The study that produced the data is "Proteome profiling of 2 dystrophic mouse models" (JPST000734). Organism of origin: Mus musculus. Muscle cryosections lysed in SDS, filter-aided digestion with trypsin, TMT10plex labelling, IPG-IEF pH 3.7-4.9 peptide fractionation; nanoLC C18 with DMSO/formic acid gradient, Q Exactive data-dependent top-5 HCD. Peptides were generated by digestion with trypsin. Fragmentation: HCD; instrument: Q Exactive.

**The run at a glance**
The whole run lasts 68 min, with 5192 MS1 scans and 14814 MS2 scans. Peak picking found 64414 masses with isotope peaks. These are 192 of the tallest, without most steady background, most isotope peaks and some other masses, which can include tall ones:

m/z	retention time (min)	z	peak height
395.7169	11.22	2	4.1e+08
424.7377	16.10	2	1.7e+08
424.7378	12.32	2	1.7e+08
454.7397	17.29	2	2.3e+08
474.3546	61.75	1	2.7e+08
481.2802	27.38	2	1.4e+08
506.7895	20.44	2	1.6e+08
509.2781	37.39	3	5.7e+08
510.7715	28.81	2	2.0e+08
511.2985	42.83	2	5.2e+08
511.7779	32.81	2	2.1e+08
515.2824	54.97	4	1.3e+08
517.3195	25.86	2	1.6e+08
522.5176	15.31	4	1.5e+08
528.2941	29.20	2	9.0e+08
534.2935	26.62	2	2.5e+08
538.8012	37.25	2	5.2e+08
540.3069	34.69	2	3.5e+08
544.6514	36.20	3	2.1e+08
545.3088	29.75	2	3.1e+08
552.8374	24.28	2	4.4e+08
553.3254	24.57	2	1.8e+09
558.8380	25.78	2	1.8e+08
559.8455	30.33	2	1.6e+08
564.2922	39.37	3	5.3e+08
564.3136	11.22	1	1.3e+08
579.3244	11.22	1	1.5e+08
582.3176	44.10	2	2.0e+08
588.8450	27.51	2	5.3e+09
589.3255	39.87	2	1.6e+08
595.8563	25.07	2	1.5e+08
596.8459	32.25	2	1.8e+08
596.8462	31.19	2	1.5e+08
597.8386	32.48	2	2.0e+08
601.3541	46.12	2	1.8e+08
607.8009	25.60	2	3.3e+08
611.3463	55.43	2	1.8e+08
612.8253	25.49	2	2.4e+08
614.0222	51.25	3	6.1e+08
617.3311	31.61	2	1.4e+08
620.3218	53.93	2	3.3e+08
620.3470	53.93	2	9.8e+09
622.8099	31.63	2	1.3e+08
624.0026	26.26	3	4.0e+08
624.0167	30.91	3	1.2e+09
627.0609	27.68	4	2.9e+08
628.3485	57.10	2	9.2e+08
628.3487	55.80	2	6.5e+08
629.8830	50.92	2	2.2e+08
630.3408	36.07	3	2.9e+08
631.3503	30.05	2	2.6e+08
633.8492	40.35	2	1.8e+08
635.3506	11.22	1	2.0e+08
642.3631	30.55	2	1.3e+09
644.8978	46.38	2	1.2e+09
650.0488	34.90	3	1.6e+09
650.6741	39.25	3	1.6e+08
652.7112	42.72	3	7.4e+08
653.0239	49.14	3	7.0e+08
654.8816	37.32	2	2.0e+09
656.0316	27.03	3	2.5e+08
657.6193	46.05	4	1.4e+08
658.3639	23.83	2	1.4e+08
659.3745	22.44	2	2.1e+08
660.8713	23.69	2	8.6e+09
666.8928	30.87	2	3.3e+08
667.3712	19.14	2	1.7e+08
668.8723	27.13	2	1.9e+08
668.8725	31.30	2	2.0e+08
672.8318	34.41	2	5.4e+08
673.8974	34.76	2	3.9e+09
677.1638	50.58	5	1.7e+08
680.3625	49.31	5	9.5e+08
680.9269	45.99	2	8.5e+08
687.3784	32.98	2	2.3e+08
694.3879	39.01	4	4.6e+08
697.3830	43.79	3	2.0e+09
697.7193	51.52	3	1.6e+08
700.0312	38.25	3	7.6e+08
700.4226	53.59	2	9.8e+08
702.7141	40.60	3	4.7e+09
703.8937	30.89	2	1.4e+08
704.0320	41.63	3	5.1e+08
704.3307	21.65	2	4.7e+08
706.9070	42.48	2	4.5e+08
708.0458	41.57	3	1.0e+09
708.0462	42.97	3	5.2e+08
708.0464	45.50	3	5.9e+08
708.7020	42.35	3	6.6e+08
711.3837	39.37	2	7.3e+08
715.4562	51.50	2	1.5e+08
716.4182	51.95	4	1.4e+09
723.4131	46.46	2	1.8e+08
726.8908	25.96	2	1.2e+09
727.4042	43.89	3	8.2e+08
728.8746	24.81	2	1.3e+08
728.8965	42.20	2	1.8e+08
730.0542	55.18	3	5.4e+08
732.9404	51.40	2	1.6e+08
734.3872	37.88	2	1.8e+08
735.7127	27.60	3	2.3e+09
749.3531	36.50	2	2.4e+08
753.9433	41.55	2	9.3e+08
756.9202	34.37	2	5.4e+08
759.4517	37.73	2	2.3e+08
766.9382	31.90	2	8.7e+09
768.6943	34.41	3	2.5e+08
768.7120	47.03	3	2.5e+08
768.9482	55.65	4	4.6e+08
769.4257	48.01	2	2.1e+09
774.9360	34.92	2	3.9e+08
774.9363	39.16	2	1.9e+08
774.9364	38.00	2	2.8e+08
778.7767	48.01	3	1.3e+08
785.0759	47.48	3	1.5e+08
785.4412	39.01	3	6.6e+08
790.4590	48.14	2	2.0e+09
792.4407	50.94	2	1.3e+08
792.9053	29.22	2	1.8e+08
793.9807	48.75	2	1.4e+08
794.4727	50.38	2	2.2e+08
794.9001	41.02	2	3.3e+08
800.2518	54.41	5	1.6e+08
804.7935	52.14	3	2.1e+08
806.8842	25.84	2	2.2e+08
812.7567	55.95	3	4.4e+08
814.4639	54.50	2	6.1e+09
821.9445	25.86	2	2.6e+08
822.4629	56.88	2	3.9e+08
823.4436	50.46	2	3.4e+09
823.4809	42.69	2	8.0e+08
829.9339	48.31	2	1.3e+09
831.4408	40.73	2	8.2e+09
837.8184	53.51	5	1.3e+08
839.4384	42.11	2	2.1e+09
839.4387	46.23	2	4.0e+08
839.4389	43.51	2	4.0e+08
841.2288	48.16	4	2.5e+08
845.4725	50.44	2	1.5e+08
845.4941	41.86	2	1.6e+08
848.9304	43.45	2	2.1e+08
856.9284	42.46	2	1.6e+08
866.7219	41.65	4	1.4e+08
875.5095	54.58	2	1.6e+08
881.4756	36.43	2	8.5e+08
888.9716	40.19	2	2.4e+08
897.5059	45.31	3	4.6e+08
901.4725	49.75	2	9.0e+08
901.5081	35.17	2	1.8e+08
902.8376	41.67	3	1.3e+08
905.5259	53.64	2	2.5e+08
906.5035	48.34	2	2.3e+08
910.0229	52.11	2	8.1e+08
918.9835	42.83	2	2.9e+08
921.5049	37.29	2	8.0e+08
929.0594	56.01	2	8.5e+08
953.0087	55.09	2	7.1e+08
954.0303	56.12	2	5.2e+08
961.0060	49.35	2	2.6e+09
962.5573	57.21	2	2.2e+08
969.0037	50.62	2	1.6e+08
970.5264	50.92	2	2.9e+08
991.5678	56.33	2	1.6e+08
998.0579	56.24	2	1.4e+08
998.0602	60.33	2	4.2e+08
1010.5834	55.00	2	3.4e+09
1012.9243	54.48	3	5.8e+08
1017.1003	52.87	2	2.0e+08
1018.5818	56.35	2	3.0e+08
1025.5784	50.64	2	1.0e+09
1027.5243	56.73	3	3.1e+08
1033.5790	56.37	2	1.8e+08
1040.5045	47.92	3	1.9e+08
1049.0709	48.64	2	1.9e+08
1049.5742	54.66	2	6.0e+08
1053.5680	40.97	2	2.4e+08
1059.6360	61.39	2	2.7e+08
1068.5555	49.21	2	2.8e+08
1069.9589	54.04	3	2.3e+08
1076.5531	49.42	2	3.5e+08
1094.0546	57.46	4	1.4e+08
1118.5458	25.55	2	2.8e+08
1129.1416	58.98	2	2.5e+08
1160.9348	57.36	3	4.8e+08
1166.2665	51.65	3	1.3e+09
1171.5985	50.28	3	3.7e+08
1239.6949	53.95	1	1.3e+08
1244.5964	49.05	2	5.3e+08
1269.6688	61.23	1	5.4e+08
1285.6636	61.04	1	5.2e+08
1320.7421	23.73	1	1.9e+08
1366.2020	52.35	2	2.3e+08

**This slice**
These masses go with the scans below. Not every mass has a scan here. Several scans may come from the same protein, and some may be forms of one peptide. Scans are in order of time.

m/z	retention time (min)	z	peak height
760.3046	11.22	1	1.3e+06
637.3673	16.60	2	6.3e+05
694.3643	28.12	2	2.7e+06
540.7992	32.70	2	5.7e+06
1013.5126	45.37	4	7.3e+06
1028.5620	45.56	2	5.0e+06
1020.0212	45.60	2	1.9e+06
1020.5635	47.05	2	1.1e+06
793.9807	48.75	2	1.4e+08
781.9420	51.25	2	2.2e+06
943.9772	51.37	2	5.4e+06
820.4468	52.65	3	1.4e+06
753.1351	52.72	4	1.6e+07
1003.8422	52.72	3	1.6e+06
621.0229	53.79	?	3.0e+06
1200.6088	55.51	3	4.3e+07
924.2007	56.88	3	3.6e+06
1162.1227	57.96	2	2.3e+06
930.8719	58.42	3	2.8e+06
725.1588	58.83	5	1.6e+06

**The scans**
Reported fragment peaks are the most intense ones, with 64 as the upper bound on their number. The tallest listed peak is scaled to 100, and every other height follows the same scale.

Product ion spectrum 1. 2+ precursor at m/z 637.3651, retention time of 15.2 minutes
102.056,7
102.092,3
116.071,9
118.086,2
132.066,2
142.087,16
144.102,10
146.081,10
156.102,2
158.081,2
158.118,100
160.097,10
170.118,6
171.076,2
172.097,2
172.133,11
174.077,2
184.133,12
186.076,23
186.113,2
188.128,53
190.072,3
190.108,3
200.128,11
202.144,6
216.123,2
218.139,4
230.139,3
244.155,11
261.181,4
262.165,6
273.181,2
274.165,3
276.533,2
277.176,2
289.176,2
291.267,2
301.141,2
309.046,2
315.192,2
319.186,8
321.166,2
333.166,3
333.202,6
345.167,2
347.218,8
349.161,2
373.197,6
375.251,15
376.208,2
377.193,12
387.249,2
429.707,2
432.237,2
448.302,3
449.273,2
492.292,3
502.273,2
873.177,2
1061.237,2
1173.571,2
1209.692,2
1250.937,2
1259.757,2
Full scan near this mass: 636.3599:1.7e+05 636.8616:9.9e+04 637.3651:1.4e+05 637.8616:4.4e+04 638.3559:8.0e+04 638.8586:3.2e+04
First choice: unassigned

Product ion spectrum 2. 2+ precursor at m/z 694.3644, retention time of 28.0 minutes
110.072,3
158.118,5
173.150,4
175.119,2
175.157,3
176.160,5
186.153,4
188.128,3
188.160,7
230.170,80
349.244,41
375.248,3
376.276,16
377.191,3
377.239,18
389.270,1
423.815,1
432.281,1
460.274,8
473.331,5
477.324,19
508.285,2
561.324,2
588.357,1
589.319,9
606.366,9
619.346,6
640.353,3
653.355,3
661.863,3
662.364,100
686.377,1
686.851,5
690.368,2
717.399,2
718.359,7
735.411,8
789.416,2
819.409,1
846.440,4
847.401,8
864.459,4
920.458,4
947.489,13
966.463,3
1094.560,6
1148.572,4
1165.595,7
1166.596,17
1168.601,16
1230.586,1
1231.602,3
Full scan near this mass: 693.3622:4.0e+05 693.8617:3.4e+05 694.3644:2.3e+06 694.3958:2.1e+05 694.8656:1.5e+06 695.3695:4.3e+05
First choice: (+229.16)-FM(+15.99)EEETK(+229.16)
Confidence: 99%
From: Filamin-A-interacting protein 1 (Filip1, Q9CS72)
Labelled peaks:
110.072,3 (?)
158.118,5 (?)
173.150,4 (?)
175.119,2 (?)
175.157,3 (?)
176.160,5 (?)
186.153,4 (?)
188.128,3 (?)
188.160,7 (?)
230.170,80 (whole tag)
349.244,41 (a1)
375.248,3 (?)
376.276,16 (y1)
377.191,3 (?)
377.239,18 (b1)
389.270,1 (?)
423.815,1 (?)
432.281,1 (?)
460.274,8 (b2-CH4SO)
473.331,5 (?)
477.324,19 (y2)
508.285,2 (?)
561.324,2 (?)
588.357,1 (y3-H2O)
589.319,9 (b3-CH4SO)
606.366,9 (y3)
619.346,6 (?)
640.353,3 (?)
653.355,3 (?)
661.863,3 (?)
662.364,100 (parent-CH4SO++)
686.377,1 (?)
686.851,5 (?)
690.368,2 (?)
717.399,2 (y4-H2O)
718.359,7 (b4-CH4SO)
735.411,8 (y4)
789.416,2 (?)
819.409,1 (?)
846.440,4 (y5-H2O)
847.401,8 (b5-CH4SO)
864.459,4 (y5)
920.458,4 (?)
947.489,13 (y6-CH4SO)
966.463,3 (?)
1094.560,6 (?)
1148.572,4 (?)
1165.595,7 (?)
1166.596,17 (?)
1168.601,16 (?)
1230.586,1 (?)
1231.602,3 (?)

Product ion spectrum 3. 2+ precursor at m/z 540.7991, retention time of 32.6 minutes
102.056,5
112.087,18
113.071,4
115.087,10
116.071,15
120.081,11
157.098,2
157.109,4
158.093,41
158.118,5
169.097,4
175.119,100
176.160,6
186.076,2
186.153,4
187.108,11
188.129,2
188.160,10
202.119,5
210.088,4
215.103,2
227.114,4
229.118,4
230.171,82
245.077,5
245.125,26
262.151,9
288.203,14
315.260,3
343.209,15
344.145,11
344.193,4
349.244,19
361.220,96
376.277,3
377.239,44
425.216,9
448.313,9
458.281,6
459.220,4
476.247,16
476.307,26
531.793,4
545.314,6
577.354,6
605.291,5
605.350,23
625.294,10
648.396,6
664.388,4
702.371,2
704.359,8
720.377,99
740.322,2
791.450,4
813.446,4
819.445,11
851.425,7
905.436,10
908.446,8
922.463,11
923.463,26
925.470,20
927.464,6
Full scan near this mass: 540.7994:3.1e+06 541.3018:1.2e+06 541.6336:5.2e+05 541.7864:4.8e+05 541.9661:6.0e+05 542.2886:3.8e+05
First choice: (+229.16)-FVEDVSR
Confidence: 99%
From: Collagen alpha-2(VI) chain (Col6a2, Q02788)
Labelled peaks:
102.056,5 (immonium E)
112.087,18 (immonium R-NH3)
113.071,4 (?)
115.087,10 (?)
116.071,15 (?)
120.081,11 (immonium F)
157.098,2 (?)
157.109,4 (y1-H2O)
158.093,41 (y1-NH3)
158.118,5 (?)
169.097,4 (int(VS-H2O))
175.119,100 (y1)
176.160,6 (?)
186.076,2 (?)
186.153,4 (?)
187.108,11 (int(VS))
188.129,2 (?)
188.160,10 (?)
202.119,5 (?)
210.088,4 (?)
215.103,2 (int(DV))
227.114,4 (?)
229.118,4 (int(VE))
230.171,82 (whole tag)
245.077,5 (int(ED))
245.125,26 (y2-NH3)
262.151,9 (y2)
288.203,14 (?)
315.260,3 (?)
343.209,15 (y3-H2O)
344.145,11 (int(VED))
344.193,4 (y3-NH3)
349.244,19 (a1)
361.220,96 (y3)
376.277,3 (?)
377.239,44 (b1)
425.216,9 (?)
448.313,9 (a2)
458.281,6 (?)
459.220,4 (y4-NH3)
476.247,16 (y4)
476.307,26 (b2)
531.793,4 (parent-H2O++)
545.314,6 (?)
577.354,6 (a3)
605.291,5 (y5)
605.350,23 (b3)
625.294,10 (?)
648.396,6 (?)
664.388,4 (?)
702.371,2 (b4-H2O)
704.359,8 (y6)
720.377,99 (b4)
740.322,2 (?)
791.450,4 (a5)
813.446,4 (?)
819.445,11 (b5)
851.425,7 (?)
905.436,10 (?)
908.446,8 (?)
922.463,11 (?)
923.463,26 (?)
925.470,20 (?)
927.464,6 (?)

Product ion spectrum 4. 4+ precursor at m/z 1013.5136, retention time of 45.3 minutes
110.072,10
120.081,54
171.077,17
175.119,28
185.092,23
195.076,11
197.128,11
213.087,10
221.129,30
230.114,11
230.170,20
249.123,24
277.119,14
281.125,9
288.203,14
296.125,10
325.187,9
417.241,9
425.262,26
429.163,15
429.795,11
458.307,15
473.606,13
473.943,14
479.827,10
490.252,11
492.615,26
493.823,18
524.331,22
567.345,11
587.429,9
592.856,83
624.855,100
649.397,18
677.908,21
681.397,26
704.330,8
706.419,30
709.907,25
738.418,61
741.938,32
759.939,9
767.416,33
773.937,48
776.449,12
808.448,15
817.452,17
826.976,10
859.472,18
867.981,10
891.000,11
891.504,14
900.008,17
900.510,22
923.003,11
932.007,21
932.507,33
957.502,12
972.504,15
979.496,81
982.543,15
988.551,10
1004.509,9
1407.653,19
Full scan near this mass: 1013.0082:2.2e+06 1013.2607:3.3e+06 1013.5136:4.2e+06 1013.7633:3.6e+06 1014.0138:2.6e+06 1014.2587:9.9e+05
First choice: (+229.16)-K(+229.16)GTLGAM(+15.99)DLGGASTQITFETTSPSEDPDNEVHLR picked at isotope +2
Confidence: 99%
From: Ectonucleoside triphosphate diphosphohydrolase 2 (Entpd2, O55026)
Labelled peaks:
110.072,10 (immonium H)
120.081,54 (immonium F)
171.077,17 (?)
175.119,28 (y1)
185.092,23 (int(SP))
195.076,11 (?)
197.128,11 (?)
213.087,10 (int(DP))
221.129,30 (int(TF-CO))
230.114,11 (int(TQ))
230.170,20 (whole tag)
249.123,24 (int(TF))
277.119,14 (int(FE))
281.125,9 (?)
288.203,14 (y2)
296.125,10 (?)
325.187,9 (?)
417.241,9 (?)
425.262,26 (y3)
429.163,15 (int(PSED))
429.795,11 (b4++)
458.307,15 (b5++)
473.606,13 (?)
473.943,14 (?)
479.827,10 (?)
490.252,11 (y8++)
492.615,26 (?)
493.823,18 (b6++)
524.331,22 (y4)
567.345,11 (b7++)
587.429,9 (b1)
592.856,83 (?)
624.855,100 (b8++)
649.397,18 (?)
677.908,21 (?)
681.397,26 (b9++)
704.330,8 (y12++)
706.419,30 (?)
709.907,25 (b10++)
738.418,61 (b11++)
741.938,32 (?)
759.939,9 (?)
767.416,33 (y6)
773.937,48 (b12++)
776.449,12 (?)
808.448,15 (b13-H2O++)
817.452,17 (b13++)
826.976,10 (?)
859.472,18 (b14-NH3++)
867.981,10 (b14++)
891.000,11 (?)
891.504,14 (?)
900.008,17 (?)
900.510,22 (?)
923.003,11 (b15-H2O++)
932.007,21 (b15++)
932.507,33 (b15++ M+1)
957.502,12 (?)
972.504,15 (?)
979.496,81 (y8)
982.543,15 (?)
988.551,10 (b16++)
1004.509,9 (?)
1407.653,19 (y12)

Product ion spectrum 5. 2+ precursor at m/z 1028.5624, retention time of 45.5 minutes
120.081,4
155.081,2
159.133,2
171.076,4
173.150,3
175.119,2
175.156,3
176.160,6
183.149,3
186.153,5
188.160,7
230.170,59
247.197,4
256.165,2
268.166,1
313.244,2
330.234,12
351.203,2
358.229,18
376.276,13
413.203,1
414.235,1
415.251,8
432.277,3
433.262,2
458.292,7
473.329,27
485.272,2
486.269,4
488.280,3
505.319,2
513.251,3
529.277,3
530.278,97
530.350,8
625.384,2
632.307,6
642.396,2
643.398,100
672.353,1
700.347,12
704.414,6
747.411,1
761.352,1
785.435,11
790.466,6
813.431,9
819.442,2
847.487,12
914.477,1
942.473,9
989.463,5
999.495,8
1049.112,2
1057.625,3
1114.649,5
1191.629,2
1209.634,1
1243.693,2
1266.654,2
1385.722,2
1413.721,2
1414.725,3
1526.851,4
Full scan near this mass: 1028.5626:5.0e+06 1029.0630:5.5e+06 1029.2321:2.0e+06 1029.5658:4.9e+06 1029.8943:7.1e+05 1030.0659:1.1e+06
First choice: (+229.16)-QGDP(+15.99)GIEGPIGFP(+15.99)GPK(+229.16)
Confidence: 75%
Other contenders: none of these (prob. 25%)
From: Collagen alpha-2(VI) chain (Col6a2, Q02788), if the peptide is right
Labelled peaks:
120.081,4 (immonium F)
155.081,2 (int(GP))
159.133,2 (?)
171.076,4 (int(P(+15.99)G))
173.150,3 (?)
175.119,2 (?)
175.156,3 (?)
176.160,6 (?)
183.149,3 (?)
186.153,5 (?)
188.160,7 (?)
230.170,59 (whole tag)
247.197,4 (?)
256.165,2 (?)
268.166,1 (int(GPI))
313.244,2 (?)
330.234,12 (a1)
351.203,2 (?)
358.229,18 (b1)
376.276,13 (y1)
413.203,1 (int(P(+15.99)GIE))
414.235,1 (?)
415.251,8 (b2)
432.277,3 (?)
433.262,2 (?)
458.292,7 (?)
473.329,27 (y2)
485.272,2 (?)
486.269,4 (?)
488.280,3 (?)
505.319,2 (?)
513.251,3 (b3-NH3)
529.277,3 (?)
530.278,97 (b3)
530.350,8 (y3)
625.384,2 (y4-H2O)
632.307,6 (?)
642.396,2 (?)
643.398,100 (y4)
672.353,1 (a5)
700.347,12 (b5)
704.414,6 (?)
747.411,1 (?)
761.352,1 (?)
785.435,11 (a6)
790.466,6 (y5)
813.431,9 (b6)
819.442,2 (?)
847.487,12 (y6)
914.477,1 (a7)
942.473,9 (b7)
989.463,5 (?)
999.495,8 (b8)
1049.112,2 (?)
1057.625,3 (y8)
1114.649,5 (y9)
1191.629,2 (b10-H2O)
1209.634,1 (b10)
1243.693,2 (y10)
1266.654,2 (b11)
1385.722,2 (a12)
1413.721,2 (b12)
1414.725,3 (b12 M+1)
1526.851,4 (y13)

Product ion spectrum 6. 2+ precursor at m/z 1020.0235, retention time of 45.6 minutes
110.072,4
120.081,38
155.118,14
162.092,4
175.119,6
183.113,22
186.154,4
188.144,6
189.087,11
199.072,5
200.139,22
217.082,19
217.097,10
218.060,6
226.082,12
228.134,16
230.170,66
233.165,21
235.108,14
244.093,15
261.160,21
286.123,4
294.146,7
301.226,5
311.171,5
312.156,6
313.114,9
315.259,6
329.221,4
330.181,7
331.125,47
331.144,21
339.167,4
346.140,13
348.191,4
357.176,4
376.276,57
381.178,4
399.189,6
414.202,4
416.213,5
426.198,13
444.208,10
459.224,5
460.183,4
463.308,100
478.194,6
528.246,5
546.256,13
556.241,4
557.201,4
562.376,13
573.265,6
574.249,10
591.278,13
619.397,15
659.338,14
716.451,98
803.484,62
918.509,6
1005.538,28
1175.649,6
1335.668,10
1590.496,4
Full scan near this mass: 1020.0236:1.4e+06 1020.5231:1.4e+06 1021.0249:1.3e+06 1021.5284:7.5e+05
First choice: IFSENIC(+57.02)GLSDSPGVSK(+229.16)
Confidence: 99%
From: Myosin-binding protein C, fast-type (Mybpc2, Q5XKE0)
Labelled peaks:
110.072,4 (?)
120.081,38 (immonium F)
155.118,14 (?)
162.092,4 (?)
175.119,6 (?)
183.113,22 (?)
186.154,4 (?)
188.144,6 (?)
189.087,11 (int(SE-CO))
199.072,5 (int(SE-H2O))
200.139,22 (int(NI-CO))
217.082,19 (int(SE))
217.097,10 (int(FS-H2O))
218.060,6 (int(C(+57.02)G))
226.082,12 (int(EN-H2O))
228.134,16 (int(NI))
230.170,66 (whole tag)
233.165,21 (a2)
235.108,14 (int(FS))
244.093,15 (int(EN))
261.160,21 (b2)
286.123,4 (?)
294.146,7 (?)
301.226,5 (?)
311.171,5 (?)
312.156,6 (?)
313.114,9 (int(SEN-H2O))
315.259,6 (?)
329.221,4 (?)
330.181,7 (b3-H2O)
331.125,47 (int(SEN))
331.144,21 (int(IC(+57.02)G))
339.167,4 (int(ENI-H2O))
346.140,13 (?)
348.191,4 (b3)
357.176,4 (int(ENI))
376.276,57 (y1)
381.178,4 (?)
399.189,6 (?)
414.202,4 (?)
416.213,5 (?)
426.198,13 (?)
444.208,10 (int(SENI))
459.224,5 (b4-H2O)
460.183,4 (?)
463.308,100 (y2)
478.194,6 (int(FSEN))
528.246,5 (?)
546.256,13 (?)
556.241,4 (?)
557.201,4 (?)
562.376,13 (y3)
573.265,6 (b5-H2O)
574.249,10 (b5-NH3)
591.278,13 (b5)
619.397,15 (y4)
659.338,14 (y11-H2O++)
716.451,98 (y5)
803.484,62 (y6)
918.509,6 (y7)
1005.538,28 (y8)
1175.649,6 (y10)
1335.668,10 (y11)
1590.496,4 (?)

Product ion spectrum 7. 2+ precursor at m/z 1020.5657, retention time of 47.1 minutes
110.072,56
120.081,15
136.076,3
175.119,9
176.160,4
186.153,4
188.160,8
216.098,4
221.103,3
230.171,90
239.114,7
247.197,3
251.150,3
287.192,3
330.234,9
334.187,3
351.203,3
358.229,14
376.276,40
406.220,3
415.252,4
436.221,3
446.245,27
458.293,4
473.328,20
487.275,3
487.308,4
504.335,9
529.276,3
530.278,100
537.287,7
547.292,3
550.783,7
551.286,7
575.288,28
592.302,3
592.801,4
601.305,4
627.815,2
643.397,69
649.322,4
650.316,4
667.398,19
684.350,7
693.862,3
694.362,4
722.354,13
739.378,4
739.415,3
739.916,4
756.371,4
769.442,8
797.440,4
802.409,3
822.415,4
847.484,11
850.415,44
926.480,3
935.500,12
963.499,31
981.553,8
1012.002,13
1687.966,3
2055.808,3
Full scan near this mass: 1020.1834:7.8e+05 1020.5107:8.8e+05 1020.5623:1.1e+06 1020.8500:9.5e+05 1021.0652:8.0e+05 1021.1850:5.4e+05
First choice: (+229.16)-QGDPGIEGPIGFP(+15.99)GPK(+229.16)
Confidence: 75%
Other contenders: none of these (prob. 25%)
From: Collagen alpha-2(VI) chain (Col6a2, Q02788), if the peptide is right
Labelled peaks:
110.072,56 (?)
120.081,15 (immonium F)
136.076,3 (?)
175.119,9 (?)
176.160,4 (?)
186.153,4 (?)
188.160,8 (?)
216.098,4 (?)
221.103,3 (?)
230.171,90 (whole tag)
239.114,7 (?)
247.197,3 (?)
251.150,3 (?)
287.192,3 (?)
330.234,9 (a1)
334.187,3 (?)
351.203,3 (?)
358.229,14 (b1)
376.276,40 (y1)
406.220,3 (?)
415.252,4 (b2)
436.221,3 (?)
446.245,27 (?)
458.293,4 (?)
473.328,20 (y2)
487.275,3 (?)
487.308,4 (?)
504.335,9 (?)
529.276,3 (?)
530.278,100 (b3)
537.287,7 (?)
547.292,3 (?)
550.783,7 (?)
551.286,7 (int(PGIEGP))
575.288,28 (?)
592.302,3 (?)
592.801,4 (?)
601.305,4 (?)
627.815,2 (?)
643.397,69 (y4)
649.322,4 (?)
650.316,4 (?)
667.398,19 (?)
684.350,7 (b5)
693.862,3 (?)
694.362,4 (?)
722.354,13 (?)
739.378,4 (?)
739.415,3 (?)
739.916,4 (?)
756.371,4 (?)
769.442,8 (a6)
797.440,4 (b6)
802.409,3 (?)
822.415,4 (?)
847.484,11 (y6)
850.415,44 (?)
926.480,3 (b7)
935.500,12 (?)
963.499,31 (?)
981.553,8 (?)
1012.002,13 (?)
1687.966,3 (?)
2055.808,3 (?)

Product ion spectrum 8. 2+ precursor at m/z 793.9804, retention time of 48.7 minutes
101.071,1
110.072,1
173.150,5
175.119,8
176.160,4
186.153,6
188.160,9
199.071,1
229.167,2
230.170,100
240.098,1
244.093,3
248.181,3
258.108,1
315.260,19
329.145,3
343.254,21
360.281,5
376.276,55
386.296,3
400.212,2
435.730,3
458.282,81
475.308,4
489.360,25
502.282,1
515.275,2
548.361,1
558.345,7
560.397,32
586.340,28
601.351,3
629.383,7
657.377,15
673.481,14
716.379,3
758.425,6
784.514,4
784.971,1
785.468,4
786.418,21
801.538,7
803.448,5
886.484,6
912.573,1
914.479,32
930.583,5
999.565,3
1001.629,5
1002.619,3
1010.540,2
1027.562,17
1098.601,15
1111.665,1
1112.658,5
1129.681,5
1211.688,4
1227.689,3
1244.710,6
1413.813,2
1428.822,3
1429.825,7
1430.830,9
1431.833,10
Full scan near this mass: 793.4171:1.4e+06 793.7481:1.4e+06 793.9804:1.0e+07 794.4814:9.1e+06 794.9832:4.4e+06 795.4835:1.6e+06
First choice: no reliable match

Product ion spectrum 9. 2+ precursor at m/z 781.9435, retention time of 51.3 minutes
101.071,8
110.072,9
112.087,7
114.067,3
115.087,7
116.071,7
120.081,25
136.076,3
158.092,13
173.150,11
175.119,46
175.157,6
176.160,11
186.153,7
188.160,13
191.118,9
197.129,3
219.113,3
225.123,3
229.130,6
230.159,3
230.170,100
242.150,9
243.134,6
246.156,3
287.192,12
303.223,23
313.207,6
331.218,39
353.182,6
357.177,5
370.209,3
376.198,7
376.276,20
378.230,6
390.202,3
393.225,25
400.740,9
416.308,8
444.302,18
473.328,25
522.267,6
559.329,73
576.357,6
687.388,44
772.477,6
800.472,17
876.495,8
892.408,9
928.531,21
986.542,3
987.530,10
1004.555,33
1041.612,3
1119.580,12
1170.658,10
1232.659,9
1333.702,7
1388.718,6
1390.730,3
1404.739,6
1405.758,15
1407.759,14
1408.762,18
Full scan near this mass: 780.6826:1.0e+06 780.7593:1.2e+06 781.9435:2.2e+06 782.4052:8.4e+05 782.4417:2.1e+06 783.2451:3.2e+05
First choice: (+229.16)-TIDQLQLEFAR
Confidence: 99%
From: Alpha-actinin-3 (Actn3, O88990)
Labelled peaks:
101.071,8 (immonium Q)
110.072,9 (?)
112.087,7 (immonium R-NH3)
114.067,3 (?)
115.087,7 (?)
116.071,7 (?)
120.081,25 (immonium F)
136.076,3 (?)
158.092,13 (y1-NH3)
173.150,11 (?)
175.119,46 (y1)
175.157,6 (?)
176.160,11 (?)
186.153,7 (?)
188.160,13 (?)
191.118,9 (int(FA-CO))
197.129,3 (?)
219.113,3 (int(FA))
225.123,3 (int(LE-H2O))
229.130,6 (y2-NH3)
230.159,3 (?)
230.170,100 (whole tag)
242.150,9 (int(QL))
243.134,6 (int(LE))
246.156,3 (y2)
287.192,12 (?)
303.223,23 (a1)
313.207,6 (?)
331.218,39 (b1)
353.182,6 (?)
357.177,5 (int(IDQ))
370.209,3 (int(QLQ))
376.198,7 (y3-NH3)
376.276,20 (?)
378.230,6 (?)
390.202,3 (int(LEF))
393.225,25 (y3)
400.740,9 (?)
416.308,8 (a2)
444.302,18 (b2)
473.328,25 (?)
522.267,6 (y4)
559.329,73 (b3)
576.357,6 (?)
687.388,44 (b4)
772.477,6 (a5)
800.472,17 (b5)
876.495,8 (y7)
892.408,9 (?)
928.531,21 (b6)
986.542,3 (y8-H2O)
987.530,10 (y8-NH3)
1004.555,33 (y8)
1041.612,3 (b7)
1119.580,12 (y9)
1170.658,10 (b8)
1232.659,9 (y10)
1333.702,7 (?)
1388.718,6 (?)
1390.730,3 (?)
1404.739,6 (?)
1405.758,15 (?)
1407.759,14 (?)
1408.762,18 (?)

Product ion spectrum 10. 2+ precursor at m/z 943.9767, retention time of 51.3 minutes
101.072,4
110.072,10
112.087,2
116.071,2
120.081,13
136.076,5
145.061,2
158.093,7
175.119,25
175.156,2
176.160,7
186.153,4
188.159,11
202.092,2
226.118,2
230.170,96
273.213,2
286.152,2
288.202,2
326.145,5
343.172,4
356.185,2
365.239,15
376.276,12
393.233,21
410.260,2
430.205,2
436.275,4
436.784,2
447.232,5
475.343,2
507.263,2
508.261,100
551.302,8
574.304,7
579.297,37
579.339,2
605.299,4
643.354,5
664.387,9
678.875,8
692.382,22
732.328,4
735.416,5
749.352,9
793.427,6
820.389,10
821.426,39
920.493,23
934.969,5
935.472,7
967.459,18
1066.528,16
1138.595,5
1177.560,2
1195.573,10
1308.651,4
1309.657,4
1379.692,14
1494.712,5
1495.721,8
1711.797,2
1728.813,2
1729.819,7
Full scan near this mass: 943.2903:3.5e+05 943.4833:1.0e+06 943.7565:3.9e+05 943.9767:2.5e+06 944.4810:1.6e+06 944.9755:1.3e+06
First choice: (+229.16)-YDALEVFAGSGTSGQR
Confidence: 99%
From: Procollagen C-endopeptidase enhancer 1 (Pcolce, Q61398)
Labelled peaks:
101.072,4 (immonium Q)
110.072,10 (?)
112.087,2 (immonium R-NH3)
116.071,2 (?)
120.081,13 (immonium F)
136.076,5 (immonium Y)
145.061,2 (int(GS))
158.093,7 (y1-NH3)
175.119,25 (y1)
175.156,2 (?)
176.160,7 (?)
186.153,4 (?)
188.159,11 (?)
202.092,2 (?)
226.118,2 (?)
230.170,96 (whole tag)
273.213,2 (?)
286.152,2 (y2-NH3)
288.202,2 (?)
326.145,5 (?)
343.172,4 (y3-NH3)
356.185,2 (?)
365.239,15 (a1)
376.276,12 (?)
393.233,21 (b1)
410.260,2 (?)
430.205,2 (y4-NH3)
436.275,4 (?)
436.784,2 (?)
447.232,5 (y4)
475.343,2 (?)
507.263,2 (?)
508.261,100 (b2)
551.302,8 (a3)
574.304,7 (?)
579.297,37 (b3)
579.339,2 (?)
605.299,4 (y6)
643.354,5 (?)
664.387,9 (a4)
678.875,8 (?)
692.382,22 (b4)
732.328,4 (y8-NH3)
735.416,5 (?)
749.352,9 (y8)
793.427,6 (a5)
820.389,10 (y9)
821.426,39 (b5)
920.493,23 (b6)
934.969,5 (parent-H2O++)
935.472,7 (parent-NH3++)
967.459,18 (y10)
1066.528,16 (y11)
1138.595,5 (b8)
1177.560,2 (y12-H2O)
1195.573,10 (y12)
1308.651,4 (y13)
1309.657,4 (y13 M+1)
1379.692,14 (y14)
1494.712,5 (y15)
1495.721,8 (y15 M+1)
1711.797,2 (?)
1728.813,2 (?)
1729.819,7 (?)

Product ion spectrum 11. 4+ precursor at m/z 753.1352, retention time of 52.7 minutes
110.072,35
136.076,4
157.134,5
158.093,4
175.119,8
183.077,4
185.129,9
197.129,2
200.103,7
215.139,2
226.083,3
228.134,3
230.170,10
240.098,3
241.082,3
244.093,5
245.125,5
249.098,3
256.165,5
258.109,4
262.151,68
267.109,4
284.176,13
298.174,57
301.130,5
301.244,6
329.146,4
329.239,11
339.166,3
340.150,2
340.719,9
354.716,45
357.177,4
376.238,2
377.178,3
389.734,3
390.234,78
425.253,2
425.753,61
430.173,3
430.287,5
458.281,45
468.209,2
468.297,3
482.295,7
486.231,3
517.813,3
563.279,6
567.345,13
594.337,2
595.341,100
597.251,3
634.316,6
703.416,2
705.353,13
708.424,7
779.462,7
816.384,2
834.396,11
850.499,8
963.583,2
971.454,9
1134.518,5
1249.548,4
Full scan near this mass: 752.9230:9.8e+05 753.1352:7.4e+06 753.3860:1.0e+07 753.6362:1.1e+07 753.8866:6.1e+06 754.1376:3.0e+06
First choice: (+229.16)-VEHIAALAQELNELDYHEAASVN(+0.98)SR
Confidence: 99%
From: Alpha-actinin-3 (Actn3, O88990)
Labelled peaks:
110.072,35 (immonium H)
136.076,4 (immonium Y)
157.134,5 (int(IA-CO))
158.093,4 (y1-NH3)
175.119,8 (y1)
183.077,4 (?)
185.129,9 (int(IA))
197.129,2 (?)
200.103,7 (int(AQ))
215.139,2 (?)
226.083,3 (int(NE-H2O))
228.134,3 (int(LN))
230.170,10 (whole tag)
240.098,3 (int(QE-H2O))
241.082,3 (?)
244.093,5 (int(NE))
245.125,5 (y2-NH3)
249.098,3 (int(EH-H2O))
256.165,5 (int(IAA))
258.109,4 (int(QE))
262.151,68 (y2)
267.109,4 (int(EH))
284.176,13 (?)
298.174,57 (b3++)
301.130,5 (int(YH))
301.244,6 (a1)
329.146,4 (int(AQE))
329.239,11 (b1)
339.166,3 (int(ELN-H2O))
340.150,2 (?)
340.719,9 (?)
354.716,45 (b4++)
357.177,4 (int(ELN))
376.238,2 (?)
377.178,3 (y3)
389.734,3 (?)
390.234,78 (b5++)
425.253,2 (?)
425.753,61 (b6++)
430.173,3 (int(YHE))
430.287,5 (a2)
458.281,45 (b2)
468.209,2 (?)
468.297,3 (?)
482.295,7 (b7++)
486.231,3 (y9++)
517.813,3 (b8++)
563.279,6 (y5)
567.345,13 (a3)
594.337,2 (?)
595.341,100 (b3)
597.251,3 (?)
634.316,6 (y6)
703.416,2 (?)
705.353,13 (y7)
708.424,7 (b4)
779.462,7 (b5)
816.384,2 (y8-H2O)
834.396,11 (y8)
850.499,8 (b6)
963.583,2 (b7)
971.454,9 (y9)
1134.518,5 (y10)
1249.548,4 (y11)

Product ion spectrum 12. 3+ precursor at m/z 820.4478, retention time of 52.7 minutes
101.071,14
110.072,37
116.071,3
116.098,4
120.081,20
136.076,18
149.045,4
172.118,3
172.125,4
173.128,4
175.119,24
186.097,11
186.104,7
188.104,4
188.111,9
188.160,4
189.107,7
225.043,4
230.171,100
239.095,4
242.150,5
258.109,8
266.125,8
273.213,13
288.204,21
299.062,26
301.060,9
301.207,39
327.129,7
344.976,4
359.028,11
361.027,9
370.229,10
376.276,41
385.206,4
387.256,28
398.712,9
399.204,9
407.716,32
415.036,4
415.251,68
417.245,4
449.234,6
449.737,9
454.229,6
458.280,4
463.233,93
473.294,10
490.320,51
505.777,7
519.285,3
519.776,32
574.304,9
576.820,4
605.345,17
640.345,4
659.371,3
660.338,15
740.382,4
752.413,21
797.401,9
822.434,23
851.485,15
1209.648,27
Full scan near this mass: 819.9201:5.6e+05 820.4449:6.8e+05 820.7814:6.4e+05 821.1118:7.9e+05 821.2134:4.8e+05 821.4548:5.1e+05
First choice: no reliable match

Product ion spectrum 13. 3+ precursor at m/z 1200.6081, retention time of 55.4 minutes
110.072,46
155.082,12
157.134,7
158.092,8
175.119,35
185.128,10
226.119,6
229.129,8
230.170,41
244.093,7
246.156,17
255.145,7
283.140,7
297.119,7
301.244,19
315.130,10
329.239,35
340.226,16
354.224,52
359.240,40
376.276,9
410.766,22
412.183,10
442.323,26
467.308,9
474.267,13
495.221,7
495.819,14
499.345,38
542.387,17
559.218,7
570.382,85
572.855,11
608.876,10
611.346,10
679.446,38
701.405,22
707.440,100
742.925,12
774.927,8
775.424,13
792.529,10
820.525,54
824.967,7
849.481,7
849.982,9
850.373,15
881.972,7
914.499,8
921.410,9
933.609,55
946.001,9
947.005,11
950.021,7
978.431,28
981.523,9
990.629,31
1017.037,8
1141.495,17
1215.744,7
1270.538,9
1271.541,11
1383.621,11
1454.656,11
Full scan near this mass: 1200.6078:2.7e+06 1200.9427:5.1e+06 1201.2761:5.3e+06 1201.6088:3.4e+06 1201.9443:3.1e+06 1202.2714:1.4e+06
First choice: (+229.16)-VLGAHILGPGAGEM(+15.99)VNEAALALEYGASC(+57.02)EDIAR
Confidence: 99%
From: Dihydrolipoyl dehydrogenase, mitochondrial (Dld, O08749)
Labelled peaks:
110.072,46 (immonium H)
155.082,12 (int(GP))
157.134,7 (int(AL-CO))
158.092,8 (y1-NH3)
175.119,35 (y1)
185.128,10 (int(AL))
226.119,6 (int(PGA))
229.129,8 (y2-NH3)
230.170,41 (whole tag)
244.093,7 (int(NE))
246.156,17 (y2)
255.145,7 (?)
283.140,7 (int(GPGA))
297.119,7 (int(NEA-H2O))
301.244,19 (a1)
315.130,10 (int(NEA))
329.239,35 (b1)
340.226,16 (?)
354.224,52 (b5++)
359.240,40 (y3)
376.276,9 (?)
410.766,22 (b6++)
412.183,10 (int(PGAGE))
442.323,26 (b2)
467.308,9 (b7++)
474.267,13 (y4)
495.221,7 (?)
495.819,14 (b8++)
499.345,38 (b3)
542.387,17 (a4)
559.218,7 (int(PGAGEM(+15.99)))
570.382,85 (b4)
572.855,11 (b10++)
608.876,10 (?)
611.346,10 (?)
679.446,38 (a5)
701.405,22 (b13++)
707.440,100 (b5)
742.925,12 (?)
774.927,8 (b14++)
775.424,13 (b14++ M+1)
792.529,10 (a6)
820.525,54 (b6)
824.967,7 (?)
849.481,7 (?)
849.982,9 (?)
850.373,15 (y7)
881.972,7 (?)
914.499,8 (?)
921.410,9 (y8)
933.609,55 (b7)
946.001,9 (b17++)
947.005,11 (?)
950.021,7 (?)
978.431,28 (y9)
981.523,9 (b18++)
990.629,31 (b8)
1017.037,8 (b19++)
1141.495,17 (y10)
1215.744,7 (b11)
1270.538,9 (y11)
1271.541,11 (y11 M+1)
1383.621,11 (y12)
1454.656,11 (y13)

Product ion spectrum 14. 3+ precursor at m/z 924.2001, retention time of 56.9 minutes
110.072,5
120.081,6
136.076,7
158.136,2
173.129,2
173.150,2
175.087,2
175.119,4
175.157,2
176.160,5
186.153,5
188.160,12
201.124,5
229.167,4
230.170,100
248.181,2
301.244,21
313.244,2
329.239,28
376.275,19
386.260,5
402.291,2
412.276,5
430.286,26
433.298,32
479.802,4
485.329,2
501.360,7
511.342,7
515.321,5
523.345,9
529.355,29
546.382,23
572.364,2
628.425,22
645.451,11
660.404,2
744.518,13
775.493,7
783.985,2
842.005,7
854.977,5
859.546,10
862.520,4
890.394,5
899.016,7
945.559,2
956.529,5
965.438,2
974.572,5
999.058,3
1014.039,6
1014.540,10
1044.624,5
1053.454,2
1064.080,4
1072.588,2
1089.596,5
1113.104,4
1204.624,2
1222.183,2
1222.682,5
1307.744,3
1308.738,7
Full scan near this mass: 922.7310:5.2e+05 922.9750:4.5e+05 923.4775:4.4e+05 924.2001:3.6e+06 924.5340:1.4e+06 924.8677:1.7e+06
First choice: (+229.16)-VTVVFSTVFK(+229.16)DDDDVVIGK(+229.16)
Confidence: 99%
From: Actin-related protein 2/3 complex subunit 2 (Arpc2, Q9CVB6)
Labelled peaks:
110.072,5 (?)
120.081,6 (immonium F)
136.076,7 (?)
158.136,2 (?)
173.129,2 (int(TV-CO))
173.150,2 (?)
175.087,2 (?)
175.119,4 (?)
175.157,2 (?)
176.160,5 (?)
186.153,5 (?)
188.160,12 (?)
201.124,5 (int(TV))
229.167,4 (?)
230.170,100 (whole tag)
248.181,2 (?)
301.244,21 (a1)
313.244,2 (?)
329.239,28 (b1)
376.275,19 (y1)
386.260,5 (?)
402.291,2 (a2)
412.276,5 (b2-H2O)
430.286,26 (b2)
433.298,32 (y2)
479.802,4 (?)
485.329,2 (?)
501.360,7 (a3)
511.342,7 (b3-H2O)
515.321,5 (?)
523.345,9 (?)
529.355,29 (b3)
546.382,23 (y3)
572.364,2 (?)
628.425,22 (b4)
645.451,11 (y4)
660.404,2 (?)
744.518,13 (y5)
775.493,7 (b5)
783.985,2 (b10++)
842.005,7 (?)
854.977,5 (y11++)
859.546,10 (y6)
862.520,4 (b6)
890.394,5 (?)
899.016,7 (b12++)
945.559,2 (b7-H2O)
956.529,5 (b13++)
965.438,2 (?)
974.572,5 (y7)
999.058,3 (?)
1014.039,6 (b14++)
1014.540,10 (b14++ M+1)
1044.624,5 (b8-H2O)
1053.454,2 (?)
1064.080,4 (?)
1072.588,2 (?)
1089.596,5 (y8)
1113.104,4 (b16++)
1204.624,2 (y9)
1222.183,2 (?)
1222.682,5 (?)
1307.744,3 (?)
1308.738,7 (?)

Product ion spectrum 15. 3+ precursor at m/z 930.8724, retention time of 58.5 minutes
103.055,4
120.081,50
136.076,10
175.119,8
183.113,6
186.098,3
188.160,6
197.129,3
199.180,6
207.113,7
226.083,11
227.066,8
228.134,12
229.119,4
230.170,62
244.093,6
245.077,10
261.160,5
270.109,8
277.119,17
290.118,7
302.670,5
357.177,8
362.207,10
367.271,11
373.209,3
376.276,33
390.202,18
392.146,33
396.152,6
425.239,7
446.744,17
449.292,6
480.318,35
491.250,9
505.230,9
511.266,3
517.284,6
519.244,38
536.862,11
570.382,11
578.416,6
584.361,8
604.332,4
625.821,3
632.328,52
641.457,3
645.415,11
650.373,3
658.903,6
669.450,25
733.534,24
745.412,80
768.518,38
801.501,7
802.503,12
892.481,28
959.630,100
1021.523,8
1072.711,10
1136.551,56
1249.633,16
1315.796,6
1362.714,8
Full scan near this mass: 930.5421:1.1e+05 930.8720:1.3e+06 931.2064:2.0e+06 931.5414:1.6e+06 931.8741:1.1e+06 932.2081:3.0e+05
First choice: (+229.16)-C(+57.02)EILFEDLLLNEIPEK(+229.16)K(+229.16)
Confidence: 99%
From: Protein odr-4 homolog (Odr4, Q4PJX1)
Labelled peaks:
103.055,4 (?)
120.081,50 (immonium F)
136.076,10 (?)
175.119,8 (?)
183.113,6 (?)
186.098,3 (?)
188.160,6 (?)
197.129,3 (?)
199.180,6 (?)
207.113,7 (?)
226.083,11 (int(NE-H2O))
227.066,8 (int(ED-H2O))
228.134,12 (int(LN))
229.119,4 (int(DL))
230.170,62 (whole tag)
244.093,6 (int(NE))
245.077,10 (int(ED))
261.160,5 (int(LF))
270.109,8 (?)
277.119,17 (int(FE))
290.118,7 (?)
302.670,5 (?)
357.177,8 (int(LNE))
362.207,10 (a1)
367.271,11 (y2++)
373.209,3 (?)
376.276,33 (y1)
390.202,18 (b1)
392.146,33 (int(FED))
396.152,6 (?)
425.239,7 (?)
446.744,17 (?)
449.292,6 (?)
480.318,35 (y4++)
491.250,9 (a2)
505.230,9 (int(LFED))
511.266,3 (?)
517.284,6 (?)
519.244,38 (b2)
536.862,11 (y5++)
570.382,11 (?)
578.416,6 (?)
584.361,8 (int(PEK(+229.16)))
604.332,4 (a3)
625.821,3 (?)
632.328,52 (b3)
641.457,3 (?)
645.415,11 (?)
650.373,3 (?)
658.903,6 (?)
669.450,25 (?)
733.534,24 (y2)
745.412,80 (b4)
768.518,38 (?)
801.501,7 (?)
802.503,12 (?)
892.481,28 (b5)
959.630,100 (y4)
1021.523,8 (b6)
1072.711,10 (y5)
1136.551,56 (b7)
1249.633,16 (b8)
1315.796,6 (y7)
1362.714,8 (b9)

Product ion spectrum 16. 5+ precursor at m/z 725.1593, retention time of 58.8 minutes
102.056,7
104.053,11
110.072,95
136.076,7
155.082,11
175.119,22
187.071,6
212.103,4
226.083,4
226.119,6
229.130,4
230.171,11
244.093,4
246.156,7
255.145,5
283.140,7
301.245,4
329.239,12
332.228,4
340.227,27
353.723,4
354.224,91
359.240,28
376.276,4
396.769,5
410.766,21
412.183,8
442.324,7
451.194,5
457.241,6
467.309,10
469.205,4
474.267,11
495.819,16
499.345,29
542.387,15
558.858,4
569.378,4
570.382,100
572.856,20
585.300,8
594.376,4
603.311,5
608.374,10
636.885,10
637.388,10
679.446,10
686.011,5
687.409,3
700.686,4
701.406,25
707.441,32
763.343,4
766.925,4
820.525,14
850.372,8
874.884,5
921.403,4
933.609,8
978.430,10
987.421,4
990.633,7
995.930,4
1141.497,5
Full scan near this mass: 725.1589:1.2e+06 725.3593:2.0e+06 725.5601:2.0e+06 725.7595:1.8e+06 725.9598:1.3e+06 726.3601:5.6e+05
Relative to scan 13, the neutral mass is about 21.96 Da heavier. Recurring here: scan 13's y1, y2, y3, y4, y7, y8, y9 and y10.
First choice: (+229.16)-VLGAHILGPGAGEMVNEAALALEYGASC(+57.02)EDIAR + a potassium ion in place of a proton (+37.956 Da) (site open)
Confidence: 90%
From: Dihydrolipoyl dehydrogenase, mitochondrial (Dld, O08749)
Labelled peaks:
102.056,7 (immonium E)
104.053,11 (immonium M)
110.072,95 (immonium H)
136.076,7 (immonium Y)
155.082,11 (int(GP))
175.119,22 (y1)
187.071,6 (int(GE))
212.103,4 (int(GPG))
226.083,4 (int(NE-H2O))
226.119,6 (int(PGA))
229.130,4 (y2-NH3)
230.171,11 (whole tag)
244.093,4 (int(NE))
246.156,7 (y2)
255.145,5 (?)
283.140,7 (int(GPGA))
301.245,4 (a1)
329.239,12 (b1)
332.228,4 (?)
340.227,27 (?)
353.723,4 (?)
354.224,91 (b5++)
359.240,28 (y3)
376.276,4 (?)
396.769,5 (?)
410.766,21 (b6++)
412.183,8 (int(PGAGE))
442.324,7 (b2)
451.194,5 (?)
457.241,6 (y4-NH3)
467.309,10 (b7++)
469.205,4 (?)
474.267,11 (y4)
495.819,16 (b8++)
499.345,29 (b3)
542.387,15 (a4)
558.858,4 (?)
569.378,4 (?)
570.382,100 (b4)
572.856,20 (b10++)
585.300,8 (y5-H2O)
594.376,4 (?)
603.311,5 (y5)
608.374,10 (b11++)
636.885,10 (b12++)
637.388,10 (b12++ M+1)
679.446,10 (a5)
686.011,5 (?)
687.409,3 (?)
700.686,4 (?)
701.406,25 (b13++)
707.441,32 (b5)
763.343,4 (y6)
766.925,4 (b14++)
820.525,14 (b6)
850.372,8 (y7)
874.884,5 (?)
921.403,4 (y8)
933.609,8 (b7)
978.430,10 (y9)
987.421,4 (y18-NH3++)
990.633,7 (b8)
995.930,4 (y18++)
1141.497,5 (y10)

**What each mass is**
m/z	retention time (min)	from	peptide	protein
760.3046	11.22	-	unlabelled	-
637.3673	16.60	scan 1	unlabelled	-
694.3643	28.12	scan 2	(+229.16)-FM(+15.99)EEETK(+229.16)	Filip1
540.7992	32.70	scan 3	(+229.16)-FVEDVSR	Col6a2
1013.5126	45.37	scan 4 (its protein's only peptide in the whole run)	(+229.16)-K(+229.16)GTLGAM(+15.99)DLGGASTQITFETTSPSEDPDNEVHLR picked at isotope +2	Entpd2 (rests on one peptide)
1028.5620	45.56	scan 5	(+229.16)-QGDP(+15.99)GIEGPIGFP(+15.99)GPK(+229.16) (uncertain)	Col6a2, if the peptide is right
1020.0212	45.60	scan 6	IFSENIC(+57.02)GLSDSPGVSK(+229.16)	Mybpc2
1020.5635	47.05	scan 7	(+229.16)-QGDPGIEGPIGFP(+15.99)GPK(+229.16) (uncertain)	Col6a2, if the peptide is right
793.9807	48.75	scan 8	unlabelled	-
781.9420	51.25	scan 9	(+229.16)-TIDQLQLEFAR	Actn3
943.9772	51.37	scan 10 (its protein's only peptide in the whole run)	(+229.16)-YDALEVFAGSGTSGQR	Pcolce (rests on one peptide)
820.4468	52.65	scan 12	unlabelled	-
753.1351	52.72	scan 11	(+229.16)-VEHIAALAQELNELDYHEAASVN(+0.98)SR	Actn3
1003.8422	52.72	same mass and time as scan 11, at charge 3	(+229.16)-VEHIAALAQELNELDYHEAASVN(+0.98)SR	Actn3
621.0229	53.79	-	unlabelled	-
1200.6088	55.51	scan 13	(+229.16)-VLGAHILGPGAGEM(+15.99)VNEAALALEYGASC(+57.02)EDIAR	Dld
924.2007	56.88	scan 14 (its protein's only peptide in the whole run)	(+229.16)-VTVVFSTVFK(+229.16)DDDDVVIGK(+229.16)	Arpc2 (rests on one peptide)
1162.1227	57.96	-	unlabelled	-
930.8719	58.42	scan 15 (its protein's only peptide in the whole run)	(+229.16)-C(+57.02)EILFEDLLLNEIPEK(+229.16)K(+229.16)	Odr4 (rests on one peptide)
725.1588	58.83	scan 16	(+229.16)-VLGAHILGPGAGEMVNEAALALEYGASC(+57.02)EDIAR plus a potassium ion in place of a proton (+37.956 Da), site not determined	Dld

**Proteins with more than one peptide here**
- Scans 9 and 11: 2 peptides of Alpha-actinin-3 (Actn3, O88990). These scans cover residues 464-488 and 519-529 of its 900 residues.